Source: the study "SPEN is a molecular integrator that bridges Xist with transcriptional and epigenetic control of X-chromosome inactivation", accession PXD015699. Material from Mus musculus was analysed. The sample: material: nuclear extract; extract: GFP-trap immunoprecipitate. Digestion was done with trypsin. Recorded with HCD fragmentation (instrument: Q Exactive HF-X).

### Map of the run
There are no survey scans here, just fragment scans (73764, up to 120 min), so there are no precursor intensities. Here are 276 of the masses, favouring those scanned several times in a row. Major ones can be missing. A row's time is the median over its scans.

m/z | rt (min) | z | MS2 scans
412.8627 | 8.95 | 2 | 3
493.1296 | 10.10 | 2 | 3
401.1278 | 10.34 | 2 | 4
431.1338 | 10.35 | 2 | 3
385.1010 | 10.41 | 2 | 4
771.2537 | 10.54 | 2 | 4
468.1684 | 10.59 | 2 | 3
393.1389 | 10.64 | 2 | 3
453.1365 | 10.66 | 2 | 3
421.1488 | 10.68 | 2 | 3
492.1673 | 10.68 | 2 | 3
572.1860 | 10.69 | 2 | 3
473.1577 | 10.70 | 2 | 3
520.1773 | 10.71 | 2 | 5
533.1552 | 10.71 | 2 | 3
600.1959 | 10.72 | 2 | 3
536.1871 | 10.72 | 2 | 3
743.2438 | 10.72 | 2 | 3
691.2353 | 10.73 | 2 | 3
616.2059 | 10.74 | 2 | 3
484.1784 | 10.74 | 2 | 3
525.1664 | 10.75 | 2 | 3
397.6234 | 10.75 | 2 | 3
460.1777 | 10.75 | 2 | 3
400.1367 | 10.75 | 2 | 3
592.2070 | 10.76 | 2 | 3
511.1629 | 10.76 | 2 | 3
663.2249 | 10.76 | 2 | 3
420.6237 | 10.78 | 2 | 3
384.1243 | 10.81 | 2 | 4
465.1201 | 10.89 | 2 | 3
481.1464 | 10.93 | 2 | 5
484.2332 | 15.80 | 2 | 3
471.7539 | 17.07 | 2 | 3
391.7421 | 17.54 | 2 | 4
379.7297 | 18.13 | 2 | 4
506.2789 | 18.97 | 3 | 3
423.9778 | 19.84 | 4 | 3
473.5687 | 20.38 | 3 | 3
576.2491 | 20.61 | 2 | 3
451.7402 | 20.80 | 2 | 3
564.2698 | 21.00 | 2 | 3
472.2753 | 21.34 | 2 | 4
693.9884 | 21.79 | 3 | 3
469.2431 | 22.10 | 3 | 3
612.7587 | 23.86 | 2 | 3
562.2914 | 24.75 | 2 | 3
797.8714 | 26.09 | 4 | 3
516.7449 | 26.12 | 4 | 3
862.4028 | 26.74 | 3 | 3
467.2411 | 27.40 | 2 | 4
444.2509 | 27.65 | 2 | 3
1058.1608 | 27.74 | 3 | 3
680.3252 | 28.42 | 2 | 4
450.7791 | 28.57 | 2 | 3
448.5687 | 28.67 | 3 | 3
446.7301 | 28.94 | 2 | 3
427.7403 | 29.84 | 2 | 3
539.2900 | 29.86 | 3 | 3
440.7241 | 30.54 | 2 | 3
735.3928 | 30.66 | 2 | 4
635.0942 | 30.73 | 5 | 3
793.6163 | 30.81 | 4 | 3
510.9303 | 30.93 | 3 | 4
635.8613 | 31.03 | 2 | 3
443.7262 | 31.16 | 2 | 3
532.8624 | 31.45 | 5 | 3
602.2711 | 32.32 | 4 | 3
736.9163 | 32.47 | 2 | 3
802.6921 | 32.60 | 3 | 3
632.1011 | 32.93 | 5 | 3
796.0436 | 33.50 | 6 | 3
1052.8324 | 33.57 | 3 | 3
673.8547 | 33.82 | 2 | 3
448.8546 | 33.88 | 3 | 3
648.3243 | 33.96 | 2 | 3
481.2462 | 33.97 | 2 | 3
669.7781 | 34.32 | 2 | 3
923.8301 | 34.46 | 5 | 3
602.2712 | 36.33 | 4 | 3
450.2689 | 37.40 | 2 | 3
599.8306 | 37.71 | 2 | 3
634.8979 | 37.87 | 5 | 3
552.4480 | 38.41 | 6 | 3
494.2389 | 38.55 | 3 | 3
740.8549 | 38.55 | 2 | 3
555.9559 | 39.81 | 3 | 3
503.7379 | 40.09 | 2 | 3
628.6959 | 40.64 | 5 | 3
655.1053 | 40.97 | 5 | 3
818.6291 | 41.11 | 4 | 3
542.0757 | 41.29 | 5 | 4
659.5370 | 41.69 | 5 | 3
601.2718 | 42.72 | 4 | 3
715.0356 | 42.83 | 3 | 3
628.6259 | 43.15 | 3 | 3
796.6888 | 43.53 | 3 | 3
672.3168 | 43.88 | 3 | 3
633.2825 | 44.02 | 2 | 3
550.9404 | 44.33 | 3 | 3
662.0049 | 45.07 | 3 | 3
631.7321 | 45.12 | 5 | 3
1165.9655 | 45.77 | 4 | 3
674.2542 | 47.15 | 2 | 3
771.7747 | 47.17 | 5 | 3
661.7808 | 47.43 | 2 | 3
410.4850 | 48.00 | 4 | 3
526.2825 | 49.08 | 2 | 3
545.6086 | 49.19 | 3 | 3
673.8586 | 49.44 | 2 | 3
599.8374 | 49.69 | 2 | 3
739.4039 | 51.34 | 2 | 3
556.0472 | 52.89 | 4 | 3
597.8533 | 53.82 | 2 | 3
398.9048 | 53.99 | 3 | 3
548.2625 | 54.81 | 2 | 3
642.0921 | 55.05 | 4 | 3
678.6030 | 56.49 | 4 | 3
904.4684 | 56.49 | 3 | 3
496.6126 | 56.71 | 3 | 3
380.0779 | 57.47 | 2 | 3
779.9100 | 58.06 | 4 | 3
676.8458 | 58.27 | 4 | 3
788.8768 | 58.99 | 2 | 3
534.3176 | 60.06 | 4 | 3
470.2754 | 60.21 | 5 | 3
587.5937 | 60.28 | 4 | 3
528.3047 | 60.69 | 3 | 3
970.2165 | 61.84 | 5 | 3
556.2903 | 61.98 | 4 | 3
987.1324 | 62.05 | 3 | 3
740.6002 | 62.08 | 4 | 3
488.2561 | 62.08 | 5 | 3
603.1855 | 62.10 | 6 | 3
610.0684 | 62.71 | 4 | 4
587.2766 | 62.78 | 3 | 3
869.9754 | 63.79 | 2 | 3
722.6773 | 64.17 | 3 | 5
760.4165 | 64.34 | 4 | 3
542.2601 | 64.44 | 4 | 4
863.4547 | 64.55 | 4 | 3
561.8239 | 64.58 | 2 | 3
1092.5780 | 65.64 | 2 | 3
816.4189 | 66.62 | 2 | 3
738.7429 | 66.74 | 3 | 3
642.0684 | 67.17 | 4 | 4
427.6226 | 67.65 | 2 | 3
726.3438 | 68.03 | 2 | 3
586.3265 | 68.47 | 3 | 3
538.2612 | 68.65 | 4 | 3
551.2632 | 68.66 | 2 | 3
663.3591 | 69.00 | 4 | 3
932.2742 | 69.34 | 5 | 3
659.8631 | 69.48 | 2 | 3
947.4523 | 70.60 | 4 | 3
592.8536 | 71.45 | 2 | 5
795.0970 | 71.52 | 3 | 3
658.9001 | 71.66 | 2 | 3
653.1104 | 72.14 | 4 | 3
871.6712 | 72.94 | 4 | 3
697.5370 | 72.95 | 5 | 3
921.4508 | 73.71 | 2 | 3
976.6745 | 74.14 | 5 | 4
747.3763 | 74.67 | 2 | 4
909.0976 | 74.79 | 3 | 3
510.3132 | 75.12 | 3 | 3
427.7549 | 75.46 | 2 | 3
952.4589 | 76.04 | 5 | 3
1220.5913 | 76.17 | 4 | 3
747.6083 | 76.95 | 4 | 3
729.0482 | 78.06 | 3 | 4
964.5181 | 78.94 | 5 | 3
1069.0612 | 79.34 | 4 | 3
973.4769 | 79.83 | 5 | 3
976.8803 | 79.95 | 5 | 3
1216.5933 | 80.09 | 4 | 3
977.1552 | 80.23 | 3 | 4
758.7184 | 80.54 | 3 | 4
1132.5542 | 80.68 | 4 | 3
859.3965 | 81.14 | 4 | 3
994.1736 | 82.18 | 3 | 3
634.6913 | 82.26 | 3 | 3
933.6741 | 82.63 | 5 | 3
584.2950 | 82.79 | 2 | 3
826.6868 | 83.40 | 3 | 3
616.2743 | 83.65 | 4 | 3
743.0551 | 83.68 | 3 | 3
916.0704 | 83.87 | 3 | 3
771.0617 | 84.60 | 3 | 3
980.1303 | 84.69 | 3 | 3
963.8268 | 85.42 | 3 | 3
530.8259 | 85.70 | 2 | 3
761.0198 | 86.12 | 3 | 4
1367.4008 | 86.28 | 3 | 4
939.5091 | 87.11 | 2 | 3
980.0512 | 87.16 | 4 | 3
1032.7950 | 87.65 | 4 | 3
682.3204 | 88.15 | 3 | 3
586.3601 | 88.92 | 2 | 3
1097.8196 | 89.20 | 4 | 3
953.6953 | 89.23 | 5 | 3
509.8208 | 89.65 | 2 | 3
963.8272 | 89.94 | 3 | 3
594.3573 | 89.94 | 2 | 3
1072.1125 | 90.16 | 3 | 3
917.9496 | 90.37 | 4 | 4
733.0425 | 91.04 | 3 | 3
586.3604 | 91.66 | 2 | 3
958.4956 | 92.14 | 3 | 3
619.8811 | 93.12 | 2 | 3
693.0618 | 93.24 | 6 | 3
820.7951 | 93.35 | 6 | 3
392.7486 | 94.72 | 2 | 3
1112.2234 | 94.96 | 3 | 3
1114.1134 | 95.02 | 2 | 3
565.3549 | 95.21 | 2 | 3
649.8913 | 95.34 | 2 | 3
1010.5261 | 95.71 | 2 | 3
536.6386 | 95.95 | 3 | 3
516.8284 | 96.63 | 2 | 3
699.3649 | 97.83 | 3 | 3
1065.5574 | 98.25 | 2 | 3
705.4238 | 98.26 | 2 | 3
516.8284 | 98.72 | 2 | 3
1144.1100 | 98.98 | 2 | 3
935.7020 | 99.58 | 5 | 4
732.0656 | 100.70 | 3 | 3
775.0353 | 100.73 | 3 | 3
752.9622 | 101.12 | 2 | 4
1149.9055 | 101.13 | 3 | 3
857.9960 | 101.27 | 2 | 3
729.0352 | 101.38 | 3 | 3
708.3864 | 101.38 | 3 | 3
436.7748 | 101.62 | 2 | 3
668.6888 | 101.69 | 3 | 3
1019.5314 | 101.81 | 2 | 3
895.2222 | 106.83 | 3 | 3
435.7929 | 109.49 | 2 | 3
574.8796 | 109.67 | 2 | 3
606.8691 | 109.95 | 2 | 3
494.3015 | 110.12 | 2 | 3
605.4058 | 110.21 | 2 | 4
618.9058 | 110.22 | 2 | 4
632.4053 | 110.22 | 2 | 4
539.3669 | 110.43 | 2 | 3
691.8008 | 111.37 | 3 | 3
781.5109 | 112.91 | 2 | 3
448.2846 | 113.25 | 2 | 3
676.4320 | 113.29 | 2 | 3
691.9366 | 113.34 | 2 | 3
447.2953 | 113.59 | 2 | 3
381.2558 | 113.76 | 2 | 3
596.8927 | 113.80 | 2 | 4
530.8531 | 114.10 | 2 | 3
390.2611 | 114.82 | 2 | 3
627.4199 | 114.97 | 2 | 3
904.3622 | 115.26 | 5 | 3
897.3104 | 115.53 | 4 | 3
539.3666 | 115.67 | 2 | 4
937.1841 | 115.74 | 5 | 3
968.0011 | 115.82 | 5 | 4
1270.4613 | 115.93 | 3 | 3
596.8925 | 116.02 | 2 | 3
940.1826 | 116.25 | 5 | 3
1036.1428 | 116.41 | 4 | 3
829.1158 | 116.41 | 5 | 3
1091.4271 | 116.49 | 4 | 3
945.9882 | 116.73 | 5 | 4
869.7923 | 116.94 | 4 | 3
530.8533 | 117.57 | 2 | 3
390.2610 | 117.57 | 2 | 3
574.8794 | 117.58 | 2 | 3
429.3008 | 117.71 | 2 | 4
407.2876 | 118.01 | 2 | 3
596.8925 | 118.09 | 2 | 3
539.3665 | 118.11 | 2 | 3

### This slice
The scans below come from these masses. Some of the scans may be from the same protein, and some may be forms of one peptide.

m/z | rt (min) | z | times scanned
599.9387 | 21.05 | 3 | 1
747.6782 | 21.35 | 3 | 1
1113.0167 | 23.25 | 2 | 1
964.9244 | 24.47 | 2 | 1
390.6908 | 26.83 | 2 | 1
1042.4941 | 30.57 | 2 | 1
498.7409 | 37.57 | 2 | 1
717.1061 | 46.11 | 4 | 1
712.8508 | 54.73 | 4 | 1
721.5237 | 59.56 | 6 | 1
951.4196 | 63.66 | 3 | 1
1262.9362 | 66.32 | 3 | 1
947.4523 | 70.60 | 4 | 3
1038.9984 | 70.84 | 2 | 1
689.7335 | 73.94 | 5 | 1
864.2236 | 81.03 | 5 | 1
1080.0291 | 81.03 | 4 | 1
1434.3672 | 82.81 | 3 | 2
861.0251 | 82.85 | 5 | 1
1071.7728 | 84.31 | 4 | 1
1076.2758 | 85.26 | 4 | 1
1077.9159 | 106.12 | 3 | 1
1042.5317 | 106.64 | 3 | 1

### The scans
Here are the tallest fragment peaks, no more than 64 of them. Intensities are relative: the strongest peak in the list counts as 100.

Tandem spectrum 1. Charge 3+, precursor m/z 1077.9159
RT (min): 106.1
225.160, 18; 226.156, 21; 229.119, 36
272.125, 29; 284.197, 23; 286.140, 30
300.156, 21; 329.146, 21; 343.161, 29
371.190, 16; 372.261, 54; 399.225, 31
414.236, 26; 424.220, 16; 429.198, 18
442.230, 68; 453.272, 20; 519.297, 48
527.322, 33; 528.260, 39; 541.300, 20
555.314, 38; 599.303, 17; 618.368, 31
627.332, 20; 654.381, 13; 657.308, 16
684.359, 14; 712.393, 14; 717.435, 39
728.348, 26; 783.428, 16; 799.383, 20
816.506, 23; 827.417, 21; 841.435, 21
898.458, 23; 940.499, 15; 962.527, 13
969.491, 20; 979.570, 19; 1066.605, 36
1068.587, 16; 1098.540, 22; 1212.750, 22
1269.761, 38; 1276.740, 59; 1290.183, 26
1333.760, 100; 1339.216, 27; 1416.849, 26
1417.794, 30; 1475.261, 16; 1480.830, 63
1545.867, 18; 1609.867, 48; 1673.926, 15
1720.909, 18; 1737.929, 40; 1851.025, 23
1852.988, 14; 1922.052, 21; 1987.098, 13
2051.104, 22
Annotation: 372.261 = y3 +PKK; 519.297 = y4 +M(+15.99); 618.368 = y5 +V; 717.435 = y6 +V; 816.506 = y7 +V; 979.570 = y8 +Y; 1066.605 = y9 +S; 1276.740 = y11 +PI; 1333.760 = y12 +G; 1480.830 = y13 +F; 1609.867 = y14 +E; 1737.929 = y15 +Q; 1851.025 = y16 +L; 1922.052 = y17 +A; 2051.104 = y18 +E; 1339.216 = y24^2+; 284.197 = b3 +GLI; 399.225 = b4 +D; 555.314 = b6 +GV; 654.381 = b7 +V; 783.428 = b8 +E; 969.491 = b10 +AD; 1269.761 = y12-CH4SO; 1545.867 = y14-CH4SO; 1673.926 = y15-CH4SO; 1720.909 = y15-NH3; 1987.098 = y18-CH4SO; 527.322 = a6; 226.156 = internal PK; 229.119 = internal ID; 272.125 = internal DGV; 286.140 = internal IDG; 300.156 = internal VEA; 429.198 = internal EADL; 442.230 = internal EALQ
Best candidate: GLIDGVVEADLVEALQEFGPISYVVVM(+15.99)PKK (0.99)

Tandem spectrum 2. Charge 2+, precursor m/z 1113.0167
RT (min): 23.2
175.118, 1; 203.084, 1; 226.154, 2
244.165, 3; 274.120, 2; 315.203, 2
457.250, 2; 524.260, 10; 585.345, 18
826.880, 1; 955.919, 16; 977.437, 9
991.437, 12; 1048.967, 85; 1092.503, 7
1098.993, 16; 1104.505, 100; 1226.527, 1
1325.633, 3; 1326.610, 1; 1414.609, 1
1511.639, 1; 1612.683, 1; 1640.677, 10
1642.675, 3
Annotation: 244.165 = y2 +PK; 315.203 = y3 +A; 585.345 = y6 +GGR; 1325.633 = y13; 203.084 = b2 +MA; 274.120 = b3 +A; 1226.527 = b14; 1511.639 = b18; 1640.677 = b19 +E; 955.919 = b22^2+ +GGR; 991.437 = b23^2+ +A; 226.154 = y2-H2O; 1612.683 = a19; 1104.505 = precursor-NH3^2+
Best candidate: MAAAGGGGGGGRYYGGGNEGGRAPK (0.90)

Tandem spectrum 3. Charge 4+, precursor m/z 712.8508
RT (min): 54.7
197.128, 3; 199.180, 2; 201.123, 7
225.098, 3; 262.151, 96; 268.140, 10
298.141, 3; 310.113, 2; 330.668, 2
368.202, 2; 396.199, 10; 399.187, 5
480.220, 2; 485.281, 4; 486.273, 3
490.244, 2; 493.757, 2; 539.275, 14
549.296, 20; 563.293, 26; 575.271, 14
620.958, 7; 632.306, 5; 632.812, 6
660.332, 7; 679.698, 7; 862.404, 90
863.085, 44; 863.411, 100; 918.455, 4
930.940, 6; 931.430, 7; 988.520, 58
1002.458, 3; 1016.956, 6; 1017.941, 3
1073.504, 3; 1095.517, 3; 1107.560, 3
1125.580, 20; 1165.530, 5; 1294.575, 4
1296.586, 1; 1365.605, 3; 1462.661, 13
Annotation: 262.151 = y2 +SR; 660.332 = y6; 330.668 = y6^2+; 539.275 = y10^2+; 632.306 = y12^2+ +GE; 862.404 = y16^2+; 575.271 = y16^3+; 930.940 = y17^2+ +H; 620.958 = y17^3+; 1016.956 = y19^2+ +GD; 1073.504 = y20^2+ +L; 268.140 = b2 +(-17.03)-QR; 396.199 = b3 +Q; 988.520 = b9; 1125.580 = b10 +H; 563.293 = b10^2+; 863.085 = b24^3+; 1107.560 = b10-H2O; 368.202 = a3; 298.141 = internal PAE; 310.113 = internal GDH; 399.187 = internal PSVD; 632.812 = y12^2+ M+1
Best candidate: (-17.03)-QRQPPLLGDHPAEYGEGRGFPSVDSR (0.90)

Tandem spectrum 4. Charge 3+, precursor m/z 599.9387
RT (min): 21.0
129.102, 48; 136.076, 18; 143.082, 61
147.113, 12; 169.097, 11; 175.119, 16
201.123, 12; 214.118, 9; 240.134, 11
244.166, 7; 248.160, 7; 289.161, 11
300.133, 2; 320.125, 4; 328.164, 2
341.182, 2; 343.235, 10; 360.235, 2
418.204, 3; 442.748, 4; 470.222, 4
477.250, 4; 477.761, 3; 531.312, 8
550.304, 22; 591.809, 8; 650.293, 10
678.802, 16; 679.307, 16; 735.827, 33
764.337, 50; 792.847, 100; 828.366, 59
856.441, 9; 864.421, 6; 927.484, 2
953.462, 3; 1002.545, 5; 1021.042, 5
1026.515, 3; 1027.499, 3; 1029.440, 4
Annotation: 175.119 = y1 +R; 289.161 = y3 +GG; 418.204 = y4 +E; 1029.440 = y10; 650.293 = y13^2+ +GGR; 678.802 = y14^2+ +G; 735.827 = y16^2+ +GG; 764.337 = y17^2+ +G; 792.847 = y18^2+ +G; 828.366 = y19^2+ +A; 143.082 = b2 +AA; 214.118 = b3 +A; 328.164 = b5 +GG; 136.076 = immonium Y; 679.307 = y14^2+ M+1
Best candidate: AAAGGGGGGGRYYGGGNEGGR (0.99)

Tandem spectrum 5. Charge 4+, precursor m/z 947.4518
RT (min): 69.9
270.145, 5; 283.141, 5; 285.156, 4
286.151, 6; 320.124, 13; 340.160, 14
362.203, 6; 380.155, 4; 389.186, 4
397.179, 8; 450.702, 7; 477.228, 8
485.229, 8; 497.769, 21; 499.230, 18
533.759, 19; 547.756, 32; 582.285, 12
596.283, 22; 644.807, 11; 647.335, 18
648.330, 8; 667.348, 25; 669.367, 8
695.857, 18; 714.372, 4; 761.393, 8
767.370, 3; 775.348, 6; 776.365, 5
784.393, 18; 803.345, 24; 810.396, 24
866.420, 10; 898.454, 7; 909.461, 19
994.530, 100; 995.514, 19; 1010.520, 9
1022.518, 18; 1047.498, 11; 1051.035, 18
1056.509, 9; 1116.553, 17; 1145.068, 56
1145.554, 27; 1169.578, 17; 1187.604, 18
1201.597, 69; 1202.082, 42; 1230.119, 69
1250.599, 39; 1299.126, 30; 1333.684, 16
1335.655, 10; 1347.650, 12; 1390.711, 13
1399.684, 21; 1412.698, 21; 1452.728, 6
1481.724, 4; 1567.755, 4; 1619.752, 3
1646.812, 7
Annotation: 362.203 = y3 +QSK; 477.228 = y4 +D; 647.335 = y6 +GL; 810.396 = y7 +Y; 909.461 = y8 +V; 1056.509 = y9 +M(+15.99); 1169.578 = y10 +L; 1452.728 = y13 +SPV; 1567.755 = y14 +D; 784.393 = y14^2+; 803.345 = b7; 450.702 = b8^2+ +P; 499.230 = b9^2+ +P; 547.756 = b10^2+ +P; 596.283 = b11^2+ +P; 644.807 = b12^2+ +P; 1047.498 = b29^3+; 775.348 = a7; 283.141 = internal GPQ
Best candidate: YGPQYGHPPPPPPPPDYGPHADSPVLM(+15.99)VYGLDQSK (0.90)

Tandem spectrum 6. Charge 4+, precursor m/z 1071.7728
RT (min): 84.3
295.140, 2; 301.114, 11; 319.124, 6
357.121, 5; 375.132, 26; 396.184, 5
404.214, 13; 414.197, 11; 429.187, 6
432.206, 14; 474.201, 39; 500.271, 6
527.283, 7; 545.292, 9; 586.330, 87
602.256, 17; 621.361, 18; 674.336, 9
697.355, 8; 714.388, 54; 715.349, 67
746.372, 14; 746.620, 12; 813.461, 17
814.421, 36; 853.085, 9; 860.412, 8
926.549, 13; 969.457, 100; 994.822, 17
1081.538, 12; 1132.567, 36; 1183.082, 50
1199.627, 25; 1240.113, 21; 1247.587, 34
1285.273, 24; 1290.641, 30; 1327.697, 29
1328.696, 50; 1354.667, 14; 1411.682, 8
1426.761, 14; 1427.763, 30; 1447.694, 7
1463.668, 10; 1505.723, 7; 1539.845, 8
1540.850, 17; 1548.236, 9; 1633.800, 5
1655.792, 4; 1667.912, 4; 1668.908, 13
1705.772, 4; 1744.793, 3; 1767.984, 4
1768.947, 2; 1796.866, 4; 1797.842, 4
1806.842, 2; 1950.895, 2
Annotation: 621.361 = y5; 1132.567 = y10; 1505.723 = y13 +MKN; 1633.800 = y14 +Q; 1796.866 = y15 +Y; 1183.082 = y20^2+; 1354.667 = y23^2+ +ETL; 319.124 = b4; 432.206 = b5 +L; 545.292 = b6 +L; 674.336 = b7 +E; 860.412 = b8 +W; 1463.668 = b14; 1705.772 = b16 +LE; 1806.842 = b17 +T; 301.114 = b4-H2O; 414.197 = b5-H2O; 527.283 = b6-H2O; 404.214 = a5
Best candidate: SSSGLLEWDSKSDALETLGFLNHYQMKNPN(-17.03)GPYPYTLK (0.35)

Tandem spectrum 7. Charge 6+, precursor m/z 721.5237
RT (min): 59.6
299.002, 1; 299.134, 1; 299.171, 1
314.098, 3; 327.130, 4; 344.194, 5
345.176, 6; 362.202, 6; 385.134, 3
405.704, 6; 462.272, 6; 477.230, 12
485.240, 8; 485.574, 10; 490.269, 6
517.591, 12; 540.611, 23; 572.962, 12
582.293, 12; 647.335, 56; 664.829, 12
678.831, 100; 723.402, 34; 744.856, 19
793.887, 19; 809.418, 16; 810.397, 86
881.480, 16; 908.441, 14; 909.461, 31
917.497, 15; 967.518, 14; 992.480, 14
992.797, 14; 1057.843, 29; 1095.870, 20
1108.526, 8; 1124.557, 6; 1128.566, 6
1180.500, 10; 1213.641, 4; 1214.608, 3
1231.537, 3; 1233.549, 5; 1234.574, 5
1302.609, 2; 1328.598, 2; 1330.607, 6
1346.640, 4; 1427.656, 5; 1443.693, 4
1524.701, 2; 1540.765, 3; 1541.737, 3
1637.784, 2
Against scan 5, this peptide measures about 537.32 Da heavier. Shared peaks include that scan's y3, y4, y6, y7 and y8.
Annotation: 362.202 = y3 +QSK; 477.230 = y4 +D; 647.335 = y6 +GL; 810.397 = y7 +Y; 405.704 = y7^2+; 909.461 = y8 +V; 678.831 = b12^2+; 485.240 = b13^3+ +P; 517.591 = b14^3+ +P; 582.293 = b16^3+ +PP; 1124.557 = b21^2+; 1057.843 = b30^3+; 344.194 = y3-H2O; 345.176 = y3-NH3; 485.574 = b13^3+ M+1
Best candidate: RGPSRYGPQYGHPPPPPPPPDYGPHADSPVLMVYGLDQSK (0.90)

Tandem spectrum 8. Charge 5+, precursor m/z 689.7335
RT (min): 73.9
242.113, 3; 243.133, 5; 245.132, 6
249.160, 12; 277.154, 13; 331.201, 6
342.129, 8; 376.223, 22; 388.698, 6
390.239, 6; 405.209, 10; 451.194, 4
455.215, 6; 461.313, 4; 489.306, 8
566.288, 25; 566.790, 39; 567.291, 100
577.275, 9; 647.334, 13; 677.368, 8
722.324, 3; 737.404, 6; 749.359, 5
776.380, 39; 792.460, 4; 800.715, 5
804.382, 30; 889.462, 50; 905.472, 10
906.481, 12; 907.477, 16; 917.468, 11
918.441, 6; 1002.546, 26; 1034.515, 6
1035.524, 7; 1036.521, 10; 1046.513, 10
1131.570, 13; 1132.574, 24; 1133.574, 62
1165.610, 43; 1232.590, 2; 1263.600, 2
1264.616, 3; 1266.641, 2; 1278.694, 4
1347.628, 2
Annotation: 722.324 = y5; 577.275 = y9^2+; 1266.641 = y10 +L; 1264.616 = y21^2+; 804.382 = b8; 917.468 = b9 +L; 1046.513 = b10 +E; 1232.590 = b11 +W; 1347.628 = b12 +D; 918.441 = b17^2+
Best candidate: SERSSSGLLEWDSKSDALETLGFLNHYQM(+15.99)K (0.90)
Probably mixed in: IMPEDIIINCSK/2 at m/z 688.35, with 245.132 = b2; 451.194 = y4; 677.368 = y6; 905.472 = y8; 1034.515 = y9; 1131.570 = y10

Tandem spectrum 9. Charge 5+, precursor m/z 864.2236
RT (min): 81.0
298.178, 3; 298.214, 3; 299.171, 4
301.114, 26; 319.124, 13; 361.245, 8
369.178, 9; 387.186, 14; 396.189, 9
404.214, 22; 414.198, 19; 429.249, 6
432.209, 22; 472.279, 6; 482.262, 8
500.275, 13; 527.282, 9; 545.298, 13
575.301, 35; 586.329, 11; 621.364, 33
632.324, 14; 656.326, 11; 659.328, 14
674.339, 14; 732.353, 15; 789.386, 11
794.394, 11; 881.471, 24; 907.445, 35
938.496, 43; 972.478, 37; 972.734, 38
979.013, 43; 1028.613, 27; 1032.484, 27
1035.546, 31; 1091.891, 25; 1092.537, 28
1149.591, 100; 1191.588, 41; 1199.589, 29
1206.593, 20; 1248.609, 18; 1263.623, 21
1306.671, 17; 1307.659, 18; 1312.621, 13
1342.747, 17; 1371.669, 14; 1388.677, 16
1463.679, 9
Annotation: 361.245 = y3 +TLK; 621.364 = y5 +PY; 881.471 = y7 +PY; 938.496 = y8 +G; 1149.591 = y10 +PN; 575.301 = y10^2+; 1263.623 = y11 +N; 632.324 = y11^2+; 656.326 = y16^3+; 1199.589 = y20^2+; 1306.671 = y22^2+ +TL; 319.124 = b4; 432.209 = b5 +L; 545.298 = b6 +L; 674.339 = b7 +E; 1463.679 = b14; 1032.484 = y17-NH3^2+; 301.114 = b4-H2O; 414.198 = b5-H2O; 527.282 = b6-H2O; 404.214 = a5; 387.186 = internal SDAL
Best candidate: SSSGLLEWDSKSDALETLGFLNHYQM(+15.99)KNPNGPYPYTLK (0.90)

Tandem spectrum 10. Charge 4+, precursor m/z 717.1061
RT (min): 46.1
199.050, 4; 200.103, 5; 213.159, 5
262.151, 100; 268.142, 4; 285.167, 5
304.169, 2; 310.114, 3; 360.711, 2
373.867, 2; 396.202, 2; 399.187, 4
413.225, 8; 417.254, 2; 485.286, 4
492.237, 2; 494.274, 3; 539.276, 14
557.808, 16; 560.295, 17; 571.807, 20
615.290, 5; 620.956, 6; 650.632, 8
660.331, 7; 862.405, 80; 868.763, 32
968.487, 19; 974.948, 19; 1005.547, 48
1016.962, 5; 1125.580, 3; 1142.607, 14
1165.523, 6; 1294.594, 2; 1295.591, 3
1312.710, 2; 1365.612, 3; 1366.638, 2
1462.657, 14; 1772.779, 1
Relative to scan 3, this peptide measures about 17.02 Da heavier. Recurring here: that scan's y2, y6, y10^2+, y16^2+, y17^3+ and y19^2+. Shifted by that mass, divided by the ion's charge: scan 3's b2 to 285.167, b3 to 413.225, b9 to 1005.547, b10 to 1142.607, b10^2+ to 571.807.
Annotation: 262.151 = y2 +SR; 660.331 = y6; 539.276 = y10^2+; 862.405 = y16^2+; 620.956 = y17^3+ +H; 1016.962 = y19^2+ +GD; 285.167 = b2 +QR; 413.225 = b3 +Q; 304.169 = b5^2+ +PP; 360.711 = b6^2+ +L; 417.254 = b7^2+ +L; 1005.547 = b9 +GD; 1142.607 = b10 +H; 571.807 = b10^2+; 868.763 = b24^3+; 268.142 = b2-NH3; 396.202 = b3-NH3; 494.274 = b9-H2O^2+; 1125.580 = b10-NH3; 310.114 = internal GDH; 399.187 = internal PSVD
Best candidate: QRQPPLLGDHPAEYGEGRGFPSVDSR (0.90)

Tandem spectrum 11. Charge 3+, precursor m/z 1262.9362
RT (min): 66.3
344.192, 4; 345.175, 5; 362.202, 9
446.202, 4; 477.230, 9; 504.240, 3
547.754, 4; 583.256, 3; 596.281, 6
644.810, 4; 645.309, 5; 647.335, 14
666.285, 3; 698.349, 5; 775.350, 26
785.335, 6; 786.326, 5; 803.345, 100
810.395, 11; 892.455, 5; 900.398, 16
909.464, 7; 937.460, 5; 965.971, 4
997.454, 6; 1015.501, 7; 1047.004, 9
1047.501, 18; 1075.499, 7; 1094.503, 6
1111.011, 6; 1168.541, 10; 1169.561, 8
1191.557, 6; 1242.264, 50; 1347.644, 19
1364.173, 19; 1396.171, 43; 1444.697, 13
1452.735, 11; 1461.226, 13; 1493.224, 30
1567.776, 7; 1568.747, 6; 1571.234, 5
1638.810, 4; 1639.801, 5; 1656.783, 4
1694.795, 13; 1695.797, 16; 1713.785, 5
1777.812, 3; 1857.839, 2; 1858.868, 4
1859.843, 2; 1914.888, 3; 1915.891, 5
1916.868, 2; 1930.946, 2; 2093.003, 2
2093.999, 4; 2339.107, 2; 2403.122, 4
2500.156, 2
The same neutral mass as scan 5, at another charge, but 4 min earlier. Recurring here: that scan's b12^2+, y3, y4, y6, y7, y8, y13 and y14.
Annotation: 362.202 = y3 +QSK; 477.230 = y4 +D; 647.335 = y6 +GL; 810.395 = y7 +Y; 909.464 = y8 +V; 1452.735 = y13; 1567.776 = y14 +D; 1638.810 = y15 +A; 2093.003 = y19; 1047.004 = y19^2+; 446.202 = b4; 666.285 = b6 +YG; 803.345 = b7 +H; 900.398 = b8 +P; 997.454 = b9 +P; 1094.503 = b10 +P; 547.754 = b10^2+; 1191.557 = b11 +P; 596.281 = b11^2+; 644.810 = b12^2+ +P; 1694.795 = b16; 1857.839 = b17 +Y; 1914.888 = b18 +G; 344.192 = y3-H2O; 345.175 = y3-NH3; 785.335 = b7-H2O; 786.326 = b7-NH3; 775.350 = a7; 504.240 = internal PPPPD; 645.309 = b12^2+ M+1; 1047.501 = y19^2+ M+1; 1639.801 = y15 M+1; 1695.797 = b16 M+1; 1915.891 = b18 M+1; 2093.999 = y19 M+1
Best candidate: YGPQYGHPPPPPPPPDYGPHADSPVLM(+15.99)VYGLDQSK (0.99)

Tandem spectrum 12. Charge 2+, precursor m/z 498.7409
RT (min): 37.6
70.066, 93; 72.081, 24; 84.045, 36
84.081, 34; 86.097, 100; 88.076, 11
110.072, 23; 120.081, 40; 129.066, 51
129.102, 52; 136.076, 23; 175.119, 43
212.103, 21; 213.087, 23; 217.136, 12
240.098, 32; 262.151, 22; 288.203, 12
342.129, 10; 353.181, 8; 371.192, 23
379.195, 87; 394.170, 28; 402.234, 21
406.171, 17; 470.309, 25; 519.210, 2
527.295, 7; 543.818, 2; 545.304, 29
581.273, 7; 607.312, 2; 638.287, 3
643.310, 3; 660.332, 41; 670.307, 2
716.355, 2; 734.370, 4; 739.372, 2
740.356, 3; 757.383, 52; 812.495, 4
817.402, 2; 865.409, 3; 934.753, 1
Annotation: 175.119 = y1 +R; 288.203 = y2 +L; 545.304 = y4 +EQ; 660.332 = y5 +D; 757.383 = y6 +P; 379.195 = y6^2+; 240.098 = b2 +(-17.03)-QQ; 527.295 = y4-H2O; 643.310 = y5-NH3; 739.372 = y6-H2O; 740.356 = y6-NH3; 84.045 = a1; 212.103 = a2; 213.087 = internal PD; 342.129 = internal PDE; 353.181 = internal EQL-H2O; 371.192 = internal EQL; 70.066 = immonium P; 86.097 = immonium L/I
Best candidate: (-17.03)-QQPDEQLR (0.99)

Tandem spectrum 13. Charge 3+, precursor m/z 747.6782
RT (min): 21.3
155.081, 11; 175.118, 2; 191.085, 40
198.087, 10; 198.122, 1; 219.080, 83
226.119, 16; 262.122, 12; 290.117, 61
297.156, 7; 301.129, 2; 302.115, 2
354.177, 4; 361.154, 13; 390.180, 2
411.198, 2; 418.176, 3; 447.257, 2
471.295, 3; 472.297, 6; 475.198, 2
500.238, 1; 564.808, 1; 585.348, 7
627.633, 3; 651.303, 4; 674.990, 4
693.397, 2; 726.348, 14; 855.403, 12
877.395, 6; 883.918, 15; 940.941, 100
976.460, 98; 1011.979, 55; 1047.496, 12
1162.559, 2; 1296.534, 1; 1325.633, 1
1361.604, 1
Against scan 2, this peptide measures about 15.99 Da heavier. Shared peaks include scan 2's y6 and y13. Moved by the same mass: scan 2's b2 to 219.080, b3 to 290.117.
Annotation: 585.348 = y6; 1162.559 = y12; 1325.633 = y13 +Y; 855.403 = y18^2+; 883.918 = y19^2+ +G; 940.941 = y21^2+ +GG; 976.460 = y22^2+ +A; 1011.979 = y23^2+ +A; 674.990 = y23^3+; 1047.496 = y24^2+ +A; 219.080 = b2 +M(+15.99)A; 290.117 = b3 +A; 361.154 = b4 +A; 418.176 = b5 +G; 475.198 = b6 +G; 155.081 = b2-CH4SO; 226.119 = b3-CH4SO; 297.156 = b4-CH4SO; 354.177 = b5-CH4SO; 411.198 = b6-CH4SO; 191.085 = a2; 262.122 = a3; 390.180 = a5; 726.348 = precursor-CH4SO^3+
Best candidate: M(+15.99)AAAGGGGGGGRYYGGGNEGGRAPK (0.90)

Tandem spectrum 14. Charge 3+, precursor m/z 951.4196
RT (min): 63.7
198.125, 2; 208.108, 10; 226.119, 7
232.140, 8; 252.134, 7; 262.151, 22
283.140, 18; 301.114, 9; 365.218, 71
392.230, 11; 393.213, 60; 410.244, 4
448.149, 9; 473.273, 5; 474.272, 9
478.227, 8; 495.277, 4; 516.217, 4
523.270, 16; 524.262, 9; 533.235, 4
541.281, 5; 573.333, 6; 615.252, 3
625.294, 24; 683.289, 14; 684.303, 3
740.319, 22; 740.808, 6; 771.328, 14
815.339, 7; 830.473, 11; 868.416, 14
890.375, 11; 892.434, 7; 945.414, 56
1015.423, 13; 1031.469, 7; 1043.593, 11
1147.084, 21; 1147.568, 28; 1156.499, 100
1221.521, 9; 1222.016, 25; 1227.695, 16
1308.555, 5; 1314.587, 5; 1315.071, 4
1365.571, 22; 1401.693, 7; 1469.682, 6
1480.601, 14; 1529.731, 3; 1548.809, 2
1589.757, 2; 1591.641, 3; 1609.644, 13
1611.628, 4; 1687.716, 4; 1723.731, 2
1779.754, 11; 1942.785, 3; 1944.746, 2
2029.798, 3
Annotation: 262.151 = y2 +SR; 478.227 = y4 +SE; 625.294 = y5 +F; 740.319 = y6 +D; 868.416 = y7 +K; 1031.469 = y8 +Y; 1221.521 = y10 +CS; 1308.555 = y11 +S; 1365.571 = y12 +G; 683.289 = y12^2+; 1480.601 = y13 +D; 740.808 = y13^2+; 1609.644 = y14 +E; 1779.754 = y16 +GL; 890.375 = y16^2+; 1015.423 = y18^2+ +SY; 1156.499 = y21^2+ +PGQ; 1222.016 = y22^2+ +M; 226.119 = b2 +QP; 410.244 = b4 +AI; 541.281 = b5 +M; 1591.641 = y14-H2O; 208.108 = b2-H2O; 392.230 = b4-H2O; 393.213 = b4-NH3; 523.270 = b5-H2O; 524.262 = b5-NH3; 892.434 = b9-H2O; 1469.682 = b14-H2O; 198.125 = a2; 945.414 = precursor-H2O^3+; 283.140 = internal PGQ; 533.235 = internal PGQSY
Best candidate: QPAIMPGQSYGLEDGSCSYKDFSESR (0.99)
Probably mixed in: WGQQDGGEGGVGTVVELGR/2 at m/z 950.96, with 232.140 = y2; 573.333 = y5; 615.252 = b5; 830.473 = y8; 1401.693 = y15

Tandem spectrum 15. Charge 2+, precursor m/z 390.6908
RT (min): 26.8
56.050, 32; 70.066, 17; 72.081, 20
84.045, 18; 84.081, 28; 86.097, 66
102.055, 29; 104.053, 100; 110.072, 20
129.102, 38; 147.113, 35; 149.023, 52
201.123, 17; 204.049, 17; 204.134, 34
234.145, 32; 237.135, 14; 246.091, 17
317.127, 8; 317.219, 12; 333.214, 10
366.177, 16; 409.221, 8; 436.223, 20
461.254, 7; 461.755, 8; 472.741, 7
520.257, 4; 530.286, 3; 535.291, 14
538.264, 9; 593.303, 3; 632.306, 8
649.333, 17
Annotation: 147.113 = y1 +K; 234.145 = y2 +S; 333.214 = y3 +V; 436.223 = y4 +C; 535.291 = y5 +V; 649.333 = y6 +N; 246.091 = b2 +MN; 129.102 = y1-H2O; 632.306 = y6-NH3; 317.127 = internal NVC; 72.081 = immonium V; 84.081 = immonium K-NH3; 104.053 = immonium M
Best candidate: MNVCVSK (0.99)

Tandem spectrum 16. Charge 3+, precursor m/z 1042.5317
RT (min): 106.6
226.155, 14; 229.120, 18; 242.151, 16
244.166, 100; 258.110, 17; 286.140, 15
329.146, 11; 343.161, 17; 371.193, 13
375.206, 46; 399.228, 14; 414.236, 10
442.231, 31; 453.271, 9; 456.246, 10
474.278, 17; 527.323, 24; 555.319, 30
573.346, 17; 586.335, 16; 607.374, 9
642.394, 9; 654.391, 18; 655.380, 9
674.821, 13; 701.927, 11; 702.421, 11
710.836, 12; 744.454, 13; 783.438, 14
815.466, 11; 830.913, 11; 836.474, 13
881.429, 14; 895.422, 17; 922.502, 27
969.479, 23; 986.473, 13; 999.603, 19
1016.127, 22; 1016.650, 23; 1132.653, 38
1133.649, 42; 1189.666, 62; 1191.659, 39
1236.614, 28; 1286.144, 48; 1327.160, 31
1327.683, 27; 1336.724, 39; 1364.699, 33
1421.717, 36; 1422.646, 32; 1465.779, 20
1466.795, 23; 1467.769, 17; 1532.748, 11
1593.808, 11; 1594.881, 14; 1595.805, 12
Relative to scan 1, this peptide measures about 106.15 Da lighter. Shared peaks include that scan's b4, b6, b7, b8 and b10. Moved by the same mass, divided by the ion's charge: that scan's y24^2+ to 1286.144 (y23^2+ here).
Annotation: 244.166 = y2 +PK; 375.206 = y3 +M; 474.278 = y4 +V; 573.346 = y5 +V; 922.502 = y8 +SYV; 1132.653 = y10 +PI; 1189.666 = y11 +G; 1336.724 = y12 +F; 1465.779 = y13 +E; 1593.808 = y14 +Q; 1236.614 = y22^2+; 1286.144 = y23^2+ +V; 1421.717 = y26^2+ +DGV; 399.228 = b4; 456.246 = b5 +G; 555.319 = b6 +V; 654.391 = b7 +V; 783.438 = b8 +E; 969.479 = b10 +AD; 1532.748 = b15; 226.155 = y2-H2O; 655.380 = y6-NH3; 586.335 = y11-H2O^2+; 1327.160 = y24-NH3^2+; 527.323 = a6; 229.120 = internal ID; 242.151 = internal LQ; 258.110 = internal QE; 286.140 = internal IDG; 371.193 = internal LQE; 442.231 = internal ALQE; 1133.649 = y10 M+1; 1466.795 = y13 M+1
Best candidate: GLIDGVVEADLVEALQEFGPISYVVVMPK and a calcium ion in place of two protons (+37.947 Da), position not fixed by the fragments (0.90)

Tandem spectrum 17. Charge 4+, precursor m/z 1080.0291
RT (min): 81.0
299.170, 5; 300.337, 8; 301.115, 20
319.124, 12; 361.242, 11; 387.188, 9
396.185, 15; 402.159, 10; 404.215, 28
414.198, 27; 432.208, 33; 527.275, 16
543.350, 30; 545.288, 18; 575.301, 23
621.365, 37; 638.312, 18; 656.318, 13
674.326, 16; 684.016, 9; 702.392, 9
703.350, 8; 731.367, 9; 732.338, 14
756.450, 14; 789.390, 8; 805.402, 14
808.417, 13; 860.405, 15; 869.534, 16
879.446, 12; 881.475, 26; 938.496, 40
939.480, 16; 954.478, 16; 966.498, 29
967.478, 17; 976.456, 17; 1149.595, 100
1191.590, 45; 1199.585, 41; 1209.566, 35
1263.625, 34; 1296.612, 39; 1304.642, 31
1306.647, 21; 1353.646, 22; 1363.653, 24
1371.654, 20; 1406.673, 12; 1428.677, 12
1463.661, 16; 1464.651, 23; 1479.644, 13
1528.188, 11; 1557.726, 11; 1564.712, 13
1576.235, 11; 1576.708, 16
Same neutral mass as scan 9, at another charge and at about the same time. Shared peaks include that scan's y7, y8, y10, y10^2+, y11, y16^3+, y20^2+ and y22^2+.
Annotation: 361.242 = y3 +TLK; 621.365 = y5 +PY; 881.475 = y7 +PY; 938.496 = y8 +G; 1149.595 = y10 +PN; 575.301 = y10^2+; 1263.625 = y11 +N; 656.318 = y16^3+; 1199.585 = y20^2+; 1306.647 = y22^2+ +TL; 319.124 = b4; 432.208 = b5 +L; 545.288 = b6 +L; 674.326 = b7 +E; 860.405 = b8 +W; 1463.661 = b14; 732.338 = b14^2+; 301.115 = b4-H2O; 414.198 = b5-H2O; 527.275 = b6-H2O; 1576.235 = b28-NH3^2+; 404.215 = a5; 387.188 = internal SDAL
Best candidate: SSSGLLEWDSKSDALETLGFLNHYQM(+15.99)KNPNGPYPYTLK (0.90)

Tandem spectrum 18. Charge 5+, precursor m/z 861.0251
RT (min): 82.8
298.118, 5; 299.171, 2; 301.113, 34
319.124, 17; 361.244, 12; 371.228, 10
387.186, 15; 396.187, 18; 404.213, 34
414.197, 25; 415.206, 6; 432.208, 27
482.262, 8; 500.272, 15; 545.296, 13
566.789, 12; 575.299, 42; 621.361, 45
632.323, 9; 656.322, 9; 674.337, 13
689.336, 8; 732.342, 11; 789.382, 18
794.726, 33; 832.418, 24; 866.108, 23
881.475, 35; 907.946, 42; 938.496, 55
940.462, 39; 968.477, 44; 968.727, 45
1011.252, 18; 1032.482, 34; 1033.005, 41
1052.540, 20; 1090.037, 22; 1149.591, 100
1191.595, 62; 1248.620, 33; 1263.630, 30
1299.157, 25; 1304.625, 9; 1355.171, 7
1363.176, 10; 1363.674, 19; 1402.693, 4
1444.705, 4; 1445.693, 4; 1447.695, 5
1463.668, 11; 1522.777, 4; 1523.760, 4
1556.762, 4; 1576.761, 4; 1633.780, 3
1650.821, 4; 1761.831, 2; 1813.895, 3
Relative to scan 9, the neutral mass is about 15.99 Da lighter. The peaks in common include scan 9's y3, y5, y7, y8, y10, y10^2+, y11 and y11^2+. Shifted by that mass, divided by the ion's charge: that scan's y20^2+ to 1191.595.
Annotation: 361.244 = y3 +TLK; 621.361 = y5 +PY; 881.475 = y7 +PY; 938.496 = y8 +G; 1052.540 = y9 +N; 1149.591 = y10 +P; 575.299 = y10^2+; 1263.630 = y11 +N; 632.323 = y11^2+; 1522.777 = y13 +MK; 1650.821 = y14 +Q; 1813.895 = y15 +Y; 1033.005 = y17^2+ +NH; 1191.595 = y20^2+ +GFL; 794.726 = y20^3+; 832.418 = y21^3+ +L; 866.108 = y22^3+ +T; 1363.176 = y23^2+ +E; 319.124 = b4; 432.208 = b5 +L; 545.296 = b6 +L; 674.337 = b7 +E; 1463.668 = b14; 732.342 = b14^2+; 1576.761 = b15 +L; 566.789 = y10-NH3^2+; 1633.780 = y14-NH3; 301.113 = b4-H2O; 414.197 = b5-H2O; 656.322 = b7-H2O; 404.213 = a5; 371.228 = internal SGLL; 387.186 = internal SDAL; 1363.674 = y23^2+ M+1
Best candidate: SSSGLLEWDSKSDALETLGFLNHYQMKNPNGPYPYTLK (0.99)

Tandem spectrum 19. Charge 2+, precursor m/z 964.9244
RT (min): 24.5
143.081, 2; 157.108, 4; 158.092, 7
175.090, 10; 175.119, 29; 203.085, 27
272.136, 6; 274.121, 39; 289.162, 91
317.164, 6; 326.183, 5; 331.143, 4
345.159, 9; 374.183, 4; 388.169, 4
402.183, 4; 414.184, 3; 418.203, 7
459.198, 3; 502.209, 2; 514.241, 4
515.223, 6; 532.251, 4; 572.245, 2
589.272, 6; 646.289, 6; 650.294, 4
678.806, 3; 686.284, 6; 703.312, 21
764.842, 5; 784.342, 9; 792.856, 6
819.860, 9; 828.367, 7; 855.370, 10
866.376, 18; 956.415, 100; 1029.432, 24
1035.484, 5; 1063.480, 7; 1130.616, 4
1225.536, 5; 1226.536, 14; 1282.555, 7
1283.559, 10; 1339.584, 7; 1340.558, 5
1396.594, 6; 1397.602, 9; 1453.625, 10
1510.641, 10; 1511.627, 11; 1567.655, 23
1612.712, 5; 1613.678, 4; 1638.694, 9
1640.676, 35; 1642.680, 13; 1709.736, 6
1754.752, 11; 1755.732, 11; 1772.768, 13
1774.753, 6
Against scan 4, the neutral mass is about 131.04 Da heavier. Recurring here: that scan's y1, y3, y4, y10, y13^2+, y14^2+, y18^2+ and y19^2+. Shifted by that mass: scan 4's b2 to 274.121 (b3 here), b3 to 345.159 (b4 here), b5 to 459.198 (b6 here).
Annotation: 175.119 = y1 +R; 289.162 = y3 +GG; 418.203 = y4 +E; 532.251 = y5 +N; 589.272 = y6 +G; 646.289 = y7 +G; 703.312 = y8 +G; 866.376 = y9 +Y; 1029.432 = y10 +Y; 650.294 = y13^2+ +GGR; 678.806 = y14^2+ +G; 792.856 = y18^2+; 828.367 = y19^2+ +A; 203.085 = b2 +MA; 274.121 = b3 +A; 345.159 = b4 +A; 402.183 = b5 +G; 459.198 = b6 +G; 1063.480 = b13; 1226.536 = b14 +Y; 1283.559 = b15 +G; 1397.602 = b17 +GG; 1511.627 = b18 +N; 1640.676 = b19 +E; 1754.752 = b21 +GG; 157.108 = y1-H2O; 158.092 = y1-NH3; 272.136 = y3-NH3; 514.241 = y5-H2O; 515.223 = y5-NH3; 572.245 = y6-NH3; 686.284 = y8-NH3; 1225.536 = y12-NH3; 1282.555 = y13-NH3; 1339.584 = y14-NH3; 1396.594 = y15-NH3; 1453.625 = y16-NH3; 1510.641 = y17-NH3; 1567.655 = y18-NH3; 784.342 = y18-NH3^2+; 1638.694 = y19-NH3; 819.860 = y19-NH3^2+; 1709.736 = y20-NH3; 855.370 = y20-NH3^2+; 175.090 = a2; 317.164 = a4; 374.183 = a5; 1035.484 = a13; 956.415 = precursor-NH3^2+; 143.081 = internal AA
Best candidate: MAAAGGGGGGGRYYGGGNEGGR (0.99)

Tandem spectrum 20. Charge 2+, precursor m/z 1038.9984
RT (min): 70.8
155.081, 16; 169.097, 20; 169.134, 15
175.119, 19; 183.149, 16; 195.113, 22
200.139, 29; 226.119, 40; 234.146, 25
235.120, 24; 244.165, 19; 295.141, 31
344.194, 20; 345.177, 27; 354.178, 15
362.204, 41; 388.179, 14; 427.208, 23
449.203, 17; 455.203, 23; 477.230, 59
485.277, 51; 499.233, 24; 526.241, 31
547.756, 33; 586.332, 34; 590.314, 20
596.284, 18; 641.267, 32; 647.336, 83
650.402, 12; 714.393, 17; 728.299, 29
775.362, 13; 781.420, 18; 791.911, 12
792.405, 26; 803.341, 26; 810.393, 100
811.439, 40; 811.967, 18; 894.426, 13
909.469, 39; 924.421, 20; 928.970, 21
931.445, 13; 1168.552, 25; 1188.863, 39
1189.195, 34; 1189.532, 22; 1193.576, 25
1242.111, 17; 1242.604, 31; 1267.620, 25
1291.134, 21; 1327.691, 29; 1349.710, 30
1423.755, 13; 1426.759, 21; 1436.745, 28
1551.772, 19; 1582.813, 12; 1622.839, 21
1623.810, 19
Against scan 7, the neutral mass is about 2247.12 Da lighter. The peaks in common include scan 7's y3, y4, y6, y7 and y8.
Annotation: 234.146 = y2 +SK; 362.204 = y3 +Q; 477.230 = y4 +D; 590.314 = y5 +L; 647.336 = y6 +G; 810.393 = y7 +Y; 909.469 = y8 +V; 1349.710 = y12; 1436.745 = y13 +S; 1551.772 = y14 +D; 928.970 = y17^2+ +PHA; 455.203 = b4; 526.241 = b5 +A; 641.267 = b6 +D; 728.299 = b7 +S; 924.421 = b9 +PV; 1168.552 = b11 +LM; 1267.620 = b12 +V; 344.194 = y3-H2O; 345.177 = y3-NH3; 427.208 = a4; 155.081 = internal GP; 235.120 = internal PH; 449.203 = internal YGLD
Best candidate: YGPHADSPVLMVYGLDQSK (0.90)

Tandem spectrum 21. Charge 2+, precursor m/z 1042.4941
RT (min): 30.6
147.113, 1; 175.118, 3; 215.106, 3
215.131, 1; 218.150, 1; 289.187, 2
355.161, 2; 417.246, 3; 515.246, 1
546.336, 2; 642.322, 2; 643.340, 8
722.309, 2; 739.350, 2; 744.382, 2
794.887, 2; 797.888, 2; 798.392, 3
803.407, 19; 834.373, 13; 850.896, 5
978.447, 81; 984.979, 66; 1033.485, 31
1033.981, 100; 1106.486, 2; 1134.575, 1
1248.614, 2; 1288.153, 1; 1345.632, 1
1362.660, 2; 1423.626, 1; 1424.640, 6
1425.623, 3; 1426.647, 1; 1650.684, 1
Annotation: 147.113 = y1 +K; 218.150 = y2 +A; 289.187 = y3 +A; 417.246 = y4 +Q; 643.340 = y6 +PE; 744.382 = y7 +T; 1362.660 = y12; 803.407 = y14^2+ +SR; 984.979 = y17^2+ +FSE; 722.309 = b6; 1106.486 = b9 +NNR; 834.373 = b14^2+; 1345.632 = y12-NH3; 794.887 = y14-NH3^2+; 1423.626 = b12-H2O; 1033.485 = precursor-H2O^2+; 1033.981 = precursor-NH3^2+; 355.161 = internal PEQ
Best candidate: DFSESRNNRFSTPEQAAK (0.99)

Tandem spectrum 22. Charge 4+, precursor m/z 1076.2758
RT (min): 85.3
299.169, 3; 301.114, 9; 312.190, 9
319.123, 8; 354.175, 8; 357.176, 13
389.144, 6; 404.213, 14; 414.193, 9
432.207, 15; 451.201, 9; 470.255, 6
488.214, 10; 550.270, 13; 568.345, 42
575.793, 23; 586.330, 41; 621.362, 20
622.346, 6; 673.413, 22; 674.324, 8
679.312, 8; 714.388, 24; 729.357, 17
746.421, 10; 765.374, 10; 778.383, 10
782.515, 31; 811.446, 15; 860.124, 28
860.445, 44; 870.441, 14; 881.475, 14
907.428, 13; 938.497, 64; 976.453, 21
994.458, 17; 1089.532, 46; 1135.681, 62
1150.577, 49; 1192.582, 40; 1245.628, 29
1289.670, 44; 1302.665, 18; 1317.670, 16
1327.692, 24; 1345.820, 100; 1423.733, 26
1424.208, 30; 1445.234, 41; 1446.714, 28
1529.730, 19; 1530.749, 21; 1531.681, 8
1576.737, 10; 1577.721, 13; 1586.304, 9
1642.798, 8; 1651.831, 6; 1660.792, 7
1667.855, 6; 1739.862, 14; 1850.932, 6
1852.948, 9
Against scan 18, this peptide measures about 0.98 Da heavier. Shared peaks include scan 18's b4, b5, b7, b15, y5, y7 and y8. Shifted by that mass, divided by the ion's charge: scan 18's y10 to 1150.577, y10^2+ to 575.793, y14 to 1651.831.
Annotation: 621.362 = y5; 881.475 = y7 +PY; 938.497 = y8 +G; 1150.577 = y10 +PN(+0.98); 575.793 = y10^2+; 1651.831 = y14; 976.453 = y16^2+ +HY; 319.123 = b4; 432.207 = b5 +L; 674.324 = b7 +LE; 1576.737 = b15; 1446.714 = y25-H2O^2+; 301.114 = b4-H2O; 414.193 = b5-H2O; 404.213 = a5; 389.144 = internal WDS
Best candidate: SSSGLLEWDSKSDALETLGFLNHYQMKNPN(+0.98)GPYPYTLK (0.90)

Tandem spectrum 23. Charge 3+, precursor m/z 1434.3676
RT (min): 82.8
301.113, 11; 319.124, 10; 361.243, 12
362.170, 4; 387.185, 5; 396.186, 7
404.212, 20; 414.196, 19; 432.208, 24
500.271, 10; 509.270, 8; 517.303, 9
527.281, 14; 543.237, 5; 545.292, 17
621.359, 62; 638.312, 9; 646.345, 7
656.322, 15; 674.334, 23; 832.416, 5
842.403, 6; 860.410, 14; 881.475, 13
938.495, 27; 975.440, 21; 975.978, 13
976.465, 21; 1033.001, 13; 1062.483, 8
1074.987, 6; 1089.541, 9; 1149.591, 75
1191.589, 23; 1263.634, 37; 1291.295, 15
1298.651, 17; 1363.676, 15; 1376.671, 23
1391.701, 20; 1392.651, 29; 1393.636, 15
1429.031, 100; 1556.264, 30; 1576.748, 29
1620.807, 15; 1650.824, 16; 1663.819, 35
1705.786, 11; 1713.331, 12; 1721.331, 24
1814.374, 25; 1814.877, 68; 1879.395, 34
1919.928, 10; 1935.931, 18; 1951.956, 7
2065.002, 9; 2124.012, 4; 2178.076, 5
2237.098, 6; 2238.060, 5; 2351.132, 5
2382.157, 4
The same neutral mass as scan 18, at another charge and at about the same time. Recurring here: scan 18's y5, y7, y8, y10, y11, y14, y17^2+ and y20^2+.
Annotation: 361.243 = y3 +TLK; 621.359 = y5 +PY; 881.475 = y7 +PY; 938.495 = y8 +G; 1149.591 = y10 +PN; 1263.634 = y11 +N; 1650.824 = y14 +QMK; 975.978 = y16^2+ +HY; 2065.002 = y17 +N; 1033.001 = y17^2+; 2178.076 = y18 +L; 1089.541 = y18^2+; 2382.157 = y20 +GF; 1191.589 = y20^2+; 1298.651 = y22^2+ +TL; 1556.264 = y27^2+; 1663.819 = y29^2+ +SK; 1721.331 = y30^2+ +D; 1814.374 = y31^2+ +W; 319.124 = b4; 432.208 = b5 +L; 545.292 = b6 +L; 674.334 = b7 +E; 860.410 = b8 +W; 975.440 = b9 +D; 1576.748 = b15; 1705.786 = b16 +E; 1919.928 = b18 +TL; 2124.012 = b20 +GF; 2237.098 = b21 +L; 2351.132 = b22 +N; 301.113 = b4-H2O; 414.196 = b5-H2O; 527.281 = b6-H2O; 656.322 = b7-H2O; 842.403 = b8-H2O; 404.212 = a5; 832.416 = a8; 362.170 = internal PYT; 387.185 = internal SDAL; 1814.877 = y31^2+ M+1
Best candidate: SSSGLLEWDSKSDALETLGFLNHYQMKNPNGPYPYTLK (0.99)

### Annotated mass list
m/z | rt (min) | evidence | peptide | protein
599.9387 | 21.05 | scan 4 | AAAGGGGGGGRYYGGGNEGGR | Hnrnpl
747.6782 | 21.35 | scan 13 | M(+15.99)AAAGGGGGGGRYYGGGNEGGRAPK | Hnrnpl
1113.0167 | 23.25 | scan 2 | MAAAGGGGGGGRYYGGGNEGGRAPK | Hnrnpl
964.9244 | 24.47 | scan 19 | MAAAGGGGGGGRYYGGGNEGGR | Hnrnpl
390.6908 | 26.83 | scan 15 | MNVCVSK | Hnrnpl
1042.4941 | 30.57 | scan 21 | DFSESRNNRFSTPEQAAK | Hnrnpl
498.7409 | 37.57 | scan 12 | (-17.03)-QQPDEQLR | Hnrnpl
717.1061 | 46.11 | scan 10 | QRQPPLLGDHPAEYGEGRGFPSVDSR | a variant or close relative of Hnrnpl
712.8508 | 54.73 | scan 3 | (-17.03)-QRQPPLLGDHPAEYGEGRGFPSVDSR | a variant or close relative of Hnrnpl
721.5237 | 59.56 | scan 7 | RGPSRYGPQYGHPPPPPPPPDYGPHADSPVLMVYGLDQSK | Hnrnpl
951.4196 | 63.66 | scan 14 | QPAIMPGQSYGLEDGSCSYKDFSESR | Hnrnpl
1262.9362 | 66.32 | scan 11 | YGPQYGHPPPPPPPPDYGPHADSPVLM(+15.99)VYGLDQSK | Hnrnpl
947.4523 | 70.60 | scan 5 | YGPQYGHPPPPPPPPDYGPHADSPVLM(+15.99)VYGLDQSK | Hnrnpl
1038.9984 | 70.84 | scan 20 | YGPHADSPVLMVYGLDQSK | Hnrnpl
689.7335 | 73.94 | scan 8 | SERSSSGLLEWDSKSDALETLGFLNHYQM(+15.99)K | Hnrnpl
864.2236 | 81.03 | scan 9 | SSSGLLEWDSKSDALETLGFLNHYQM(+15.99)KNPNGPYPYTLK | Hnrnpl
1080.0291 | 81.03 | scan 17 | SSSGLLEWDSKSDALETLGFLNHYQM(+15.99)KNPNGPYPYTLK | Hnrnpl
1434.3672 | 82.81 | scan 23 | SSSGLLEWDSKSDALETLGFLNHYQMKNPNGPYPYTLK | Hnrnpl
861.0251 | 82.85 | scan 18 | SSSGLLEWDSKSDALETLGFLNHYQMKNPNGPYPYTLK | Hnrnpl
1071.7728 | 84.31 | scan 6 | SSSGLLEWDSKSDALETLGFLNHYQMKNPN(-17.03)GPYPYTLK (only a guess) | Hnrnpl, if the peptide is right
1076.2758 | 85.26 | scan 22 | SSSGLLEWDSKSDALETLGFLNHYQMKNPN(+0.98)GPYPYTLK | Hnrnpl
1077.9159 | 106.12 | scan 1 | GLIDGVVEADLVEALQEFGPISYVVVM(+15.99)PKK | Hnrnpl
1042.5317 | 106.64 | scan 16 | GLIDGVVEADLVEALQEFGPISYVVVMPK with a calcium ion in place of two protons (+37.947 Da); the site is not settled | Hnrnpl

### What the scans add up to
- Scans 1, 2, 3, 4, 5, 7, 8, 9, 10, 11, 12, 13, 14, 15, 16, 17, 18, 19, 20, 21, 22 and 23: 15 peptides of Heterogeneous nuclear ribonucleoprotein L (Hnrnpl, Q8R081) or of its close relatives. Scan 6 may belong here too.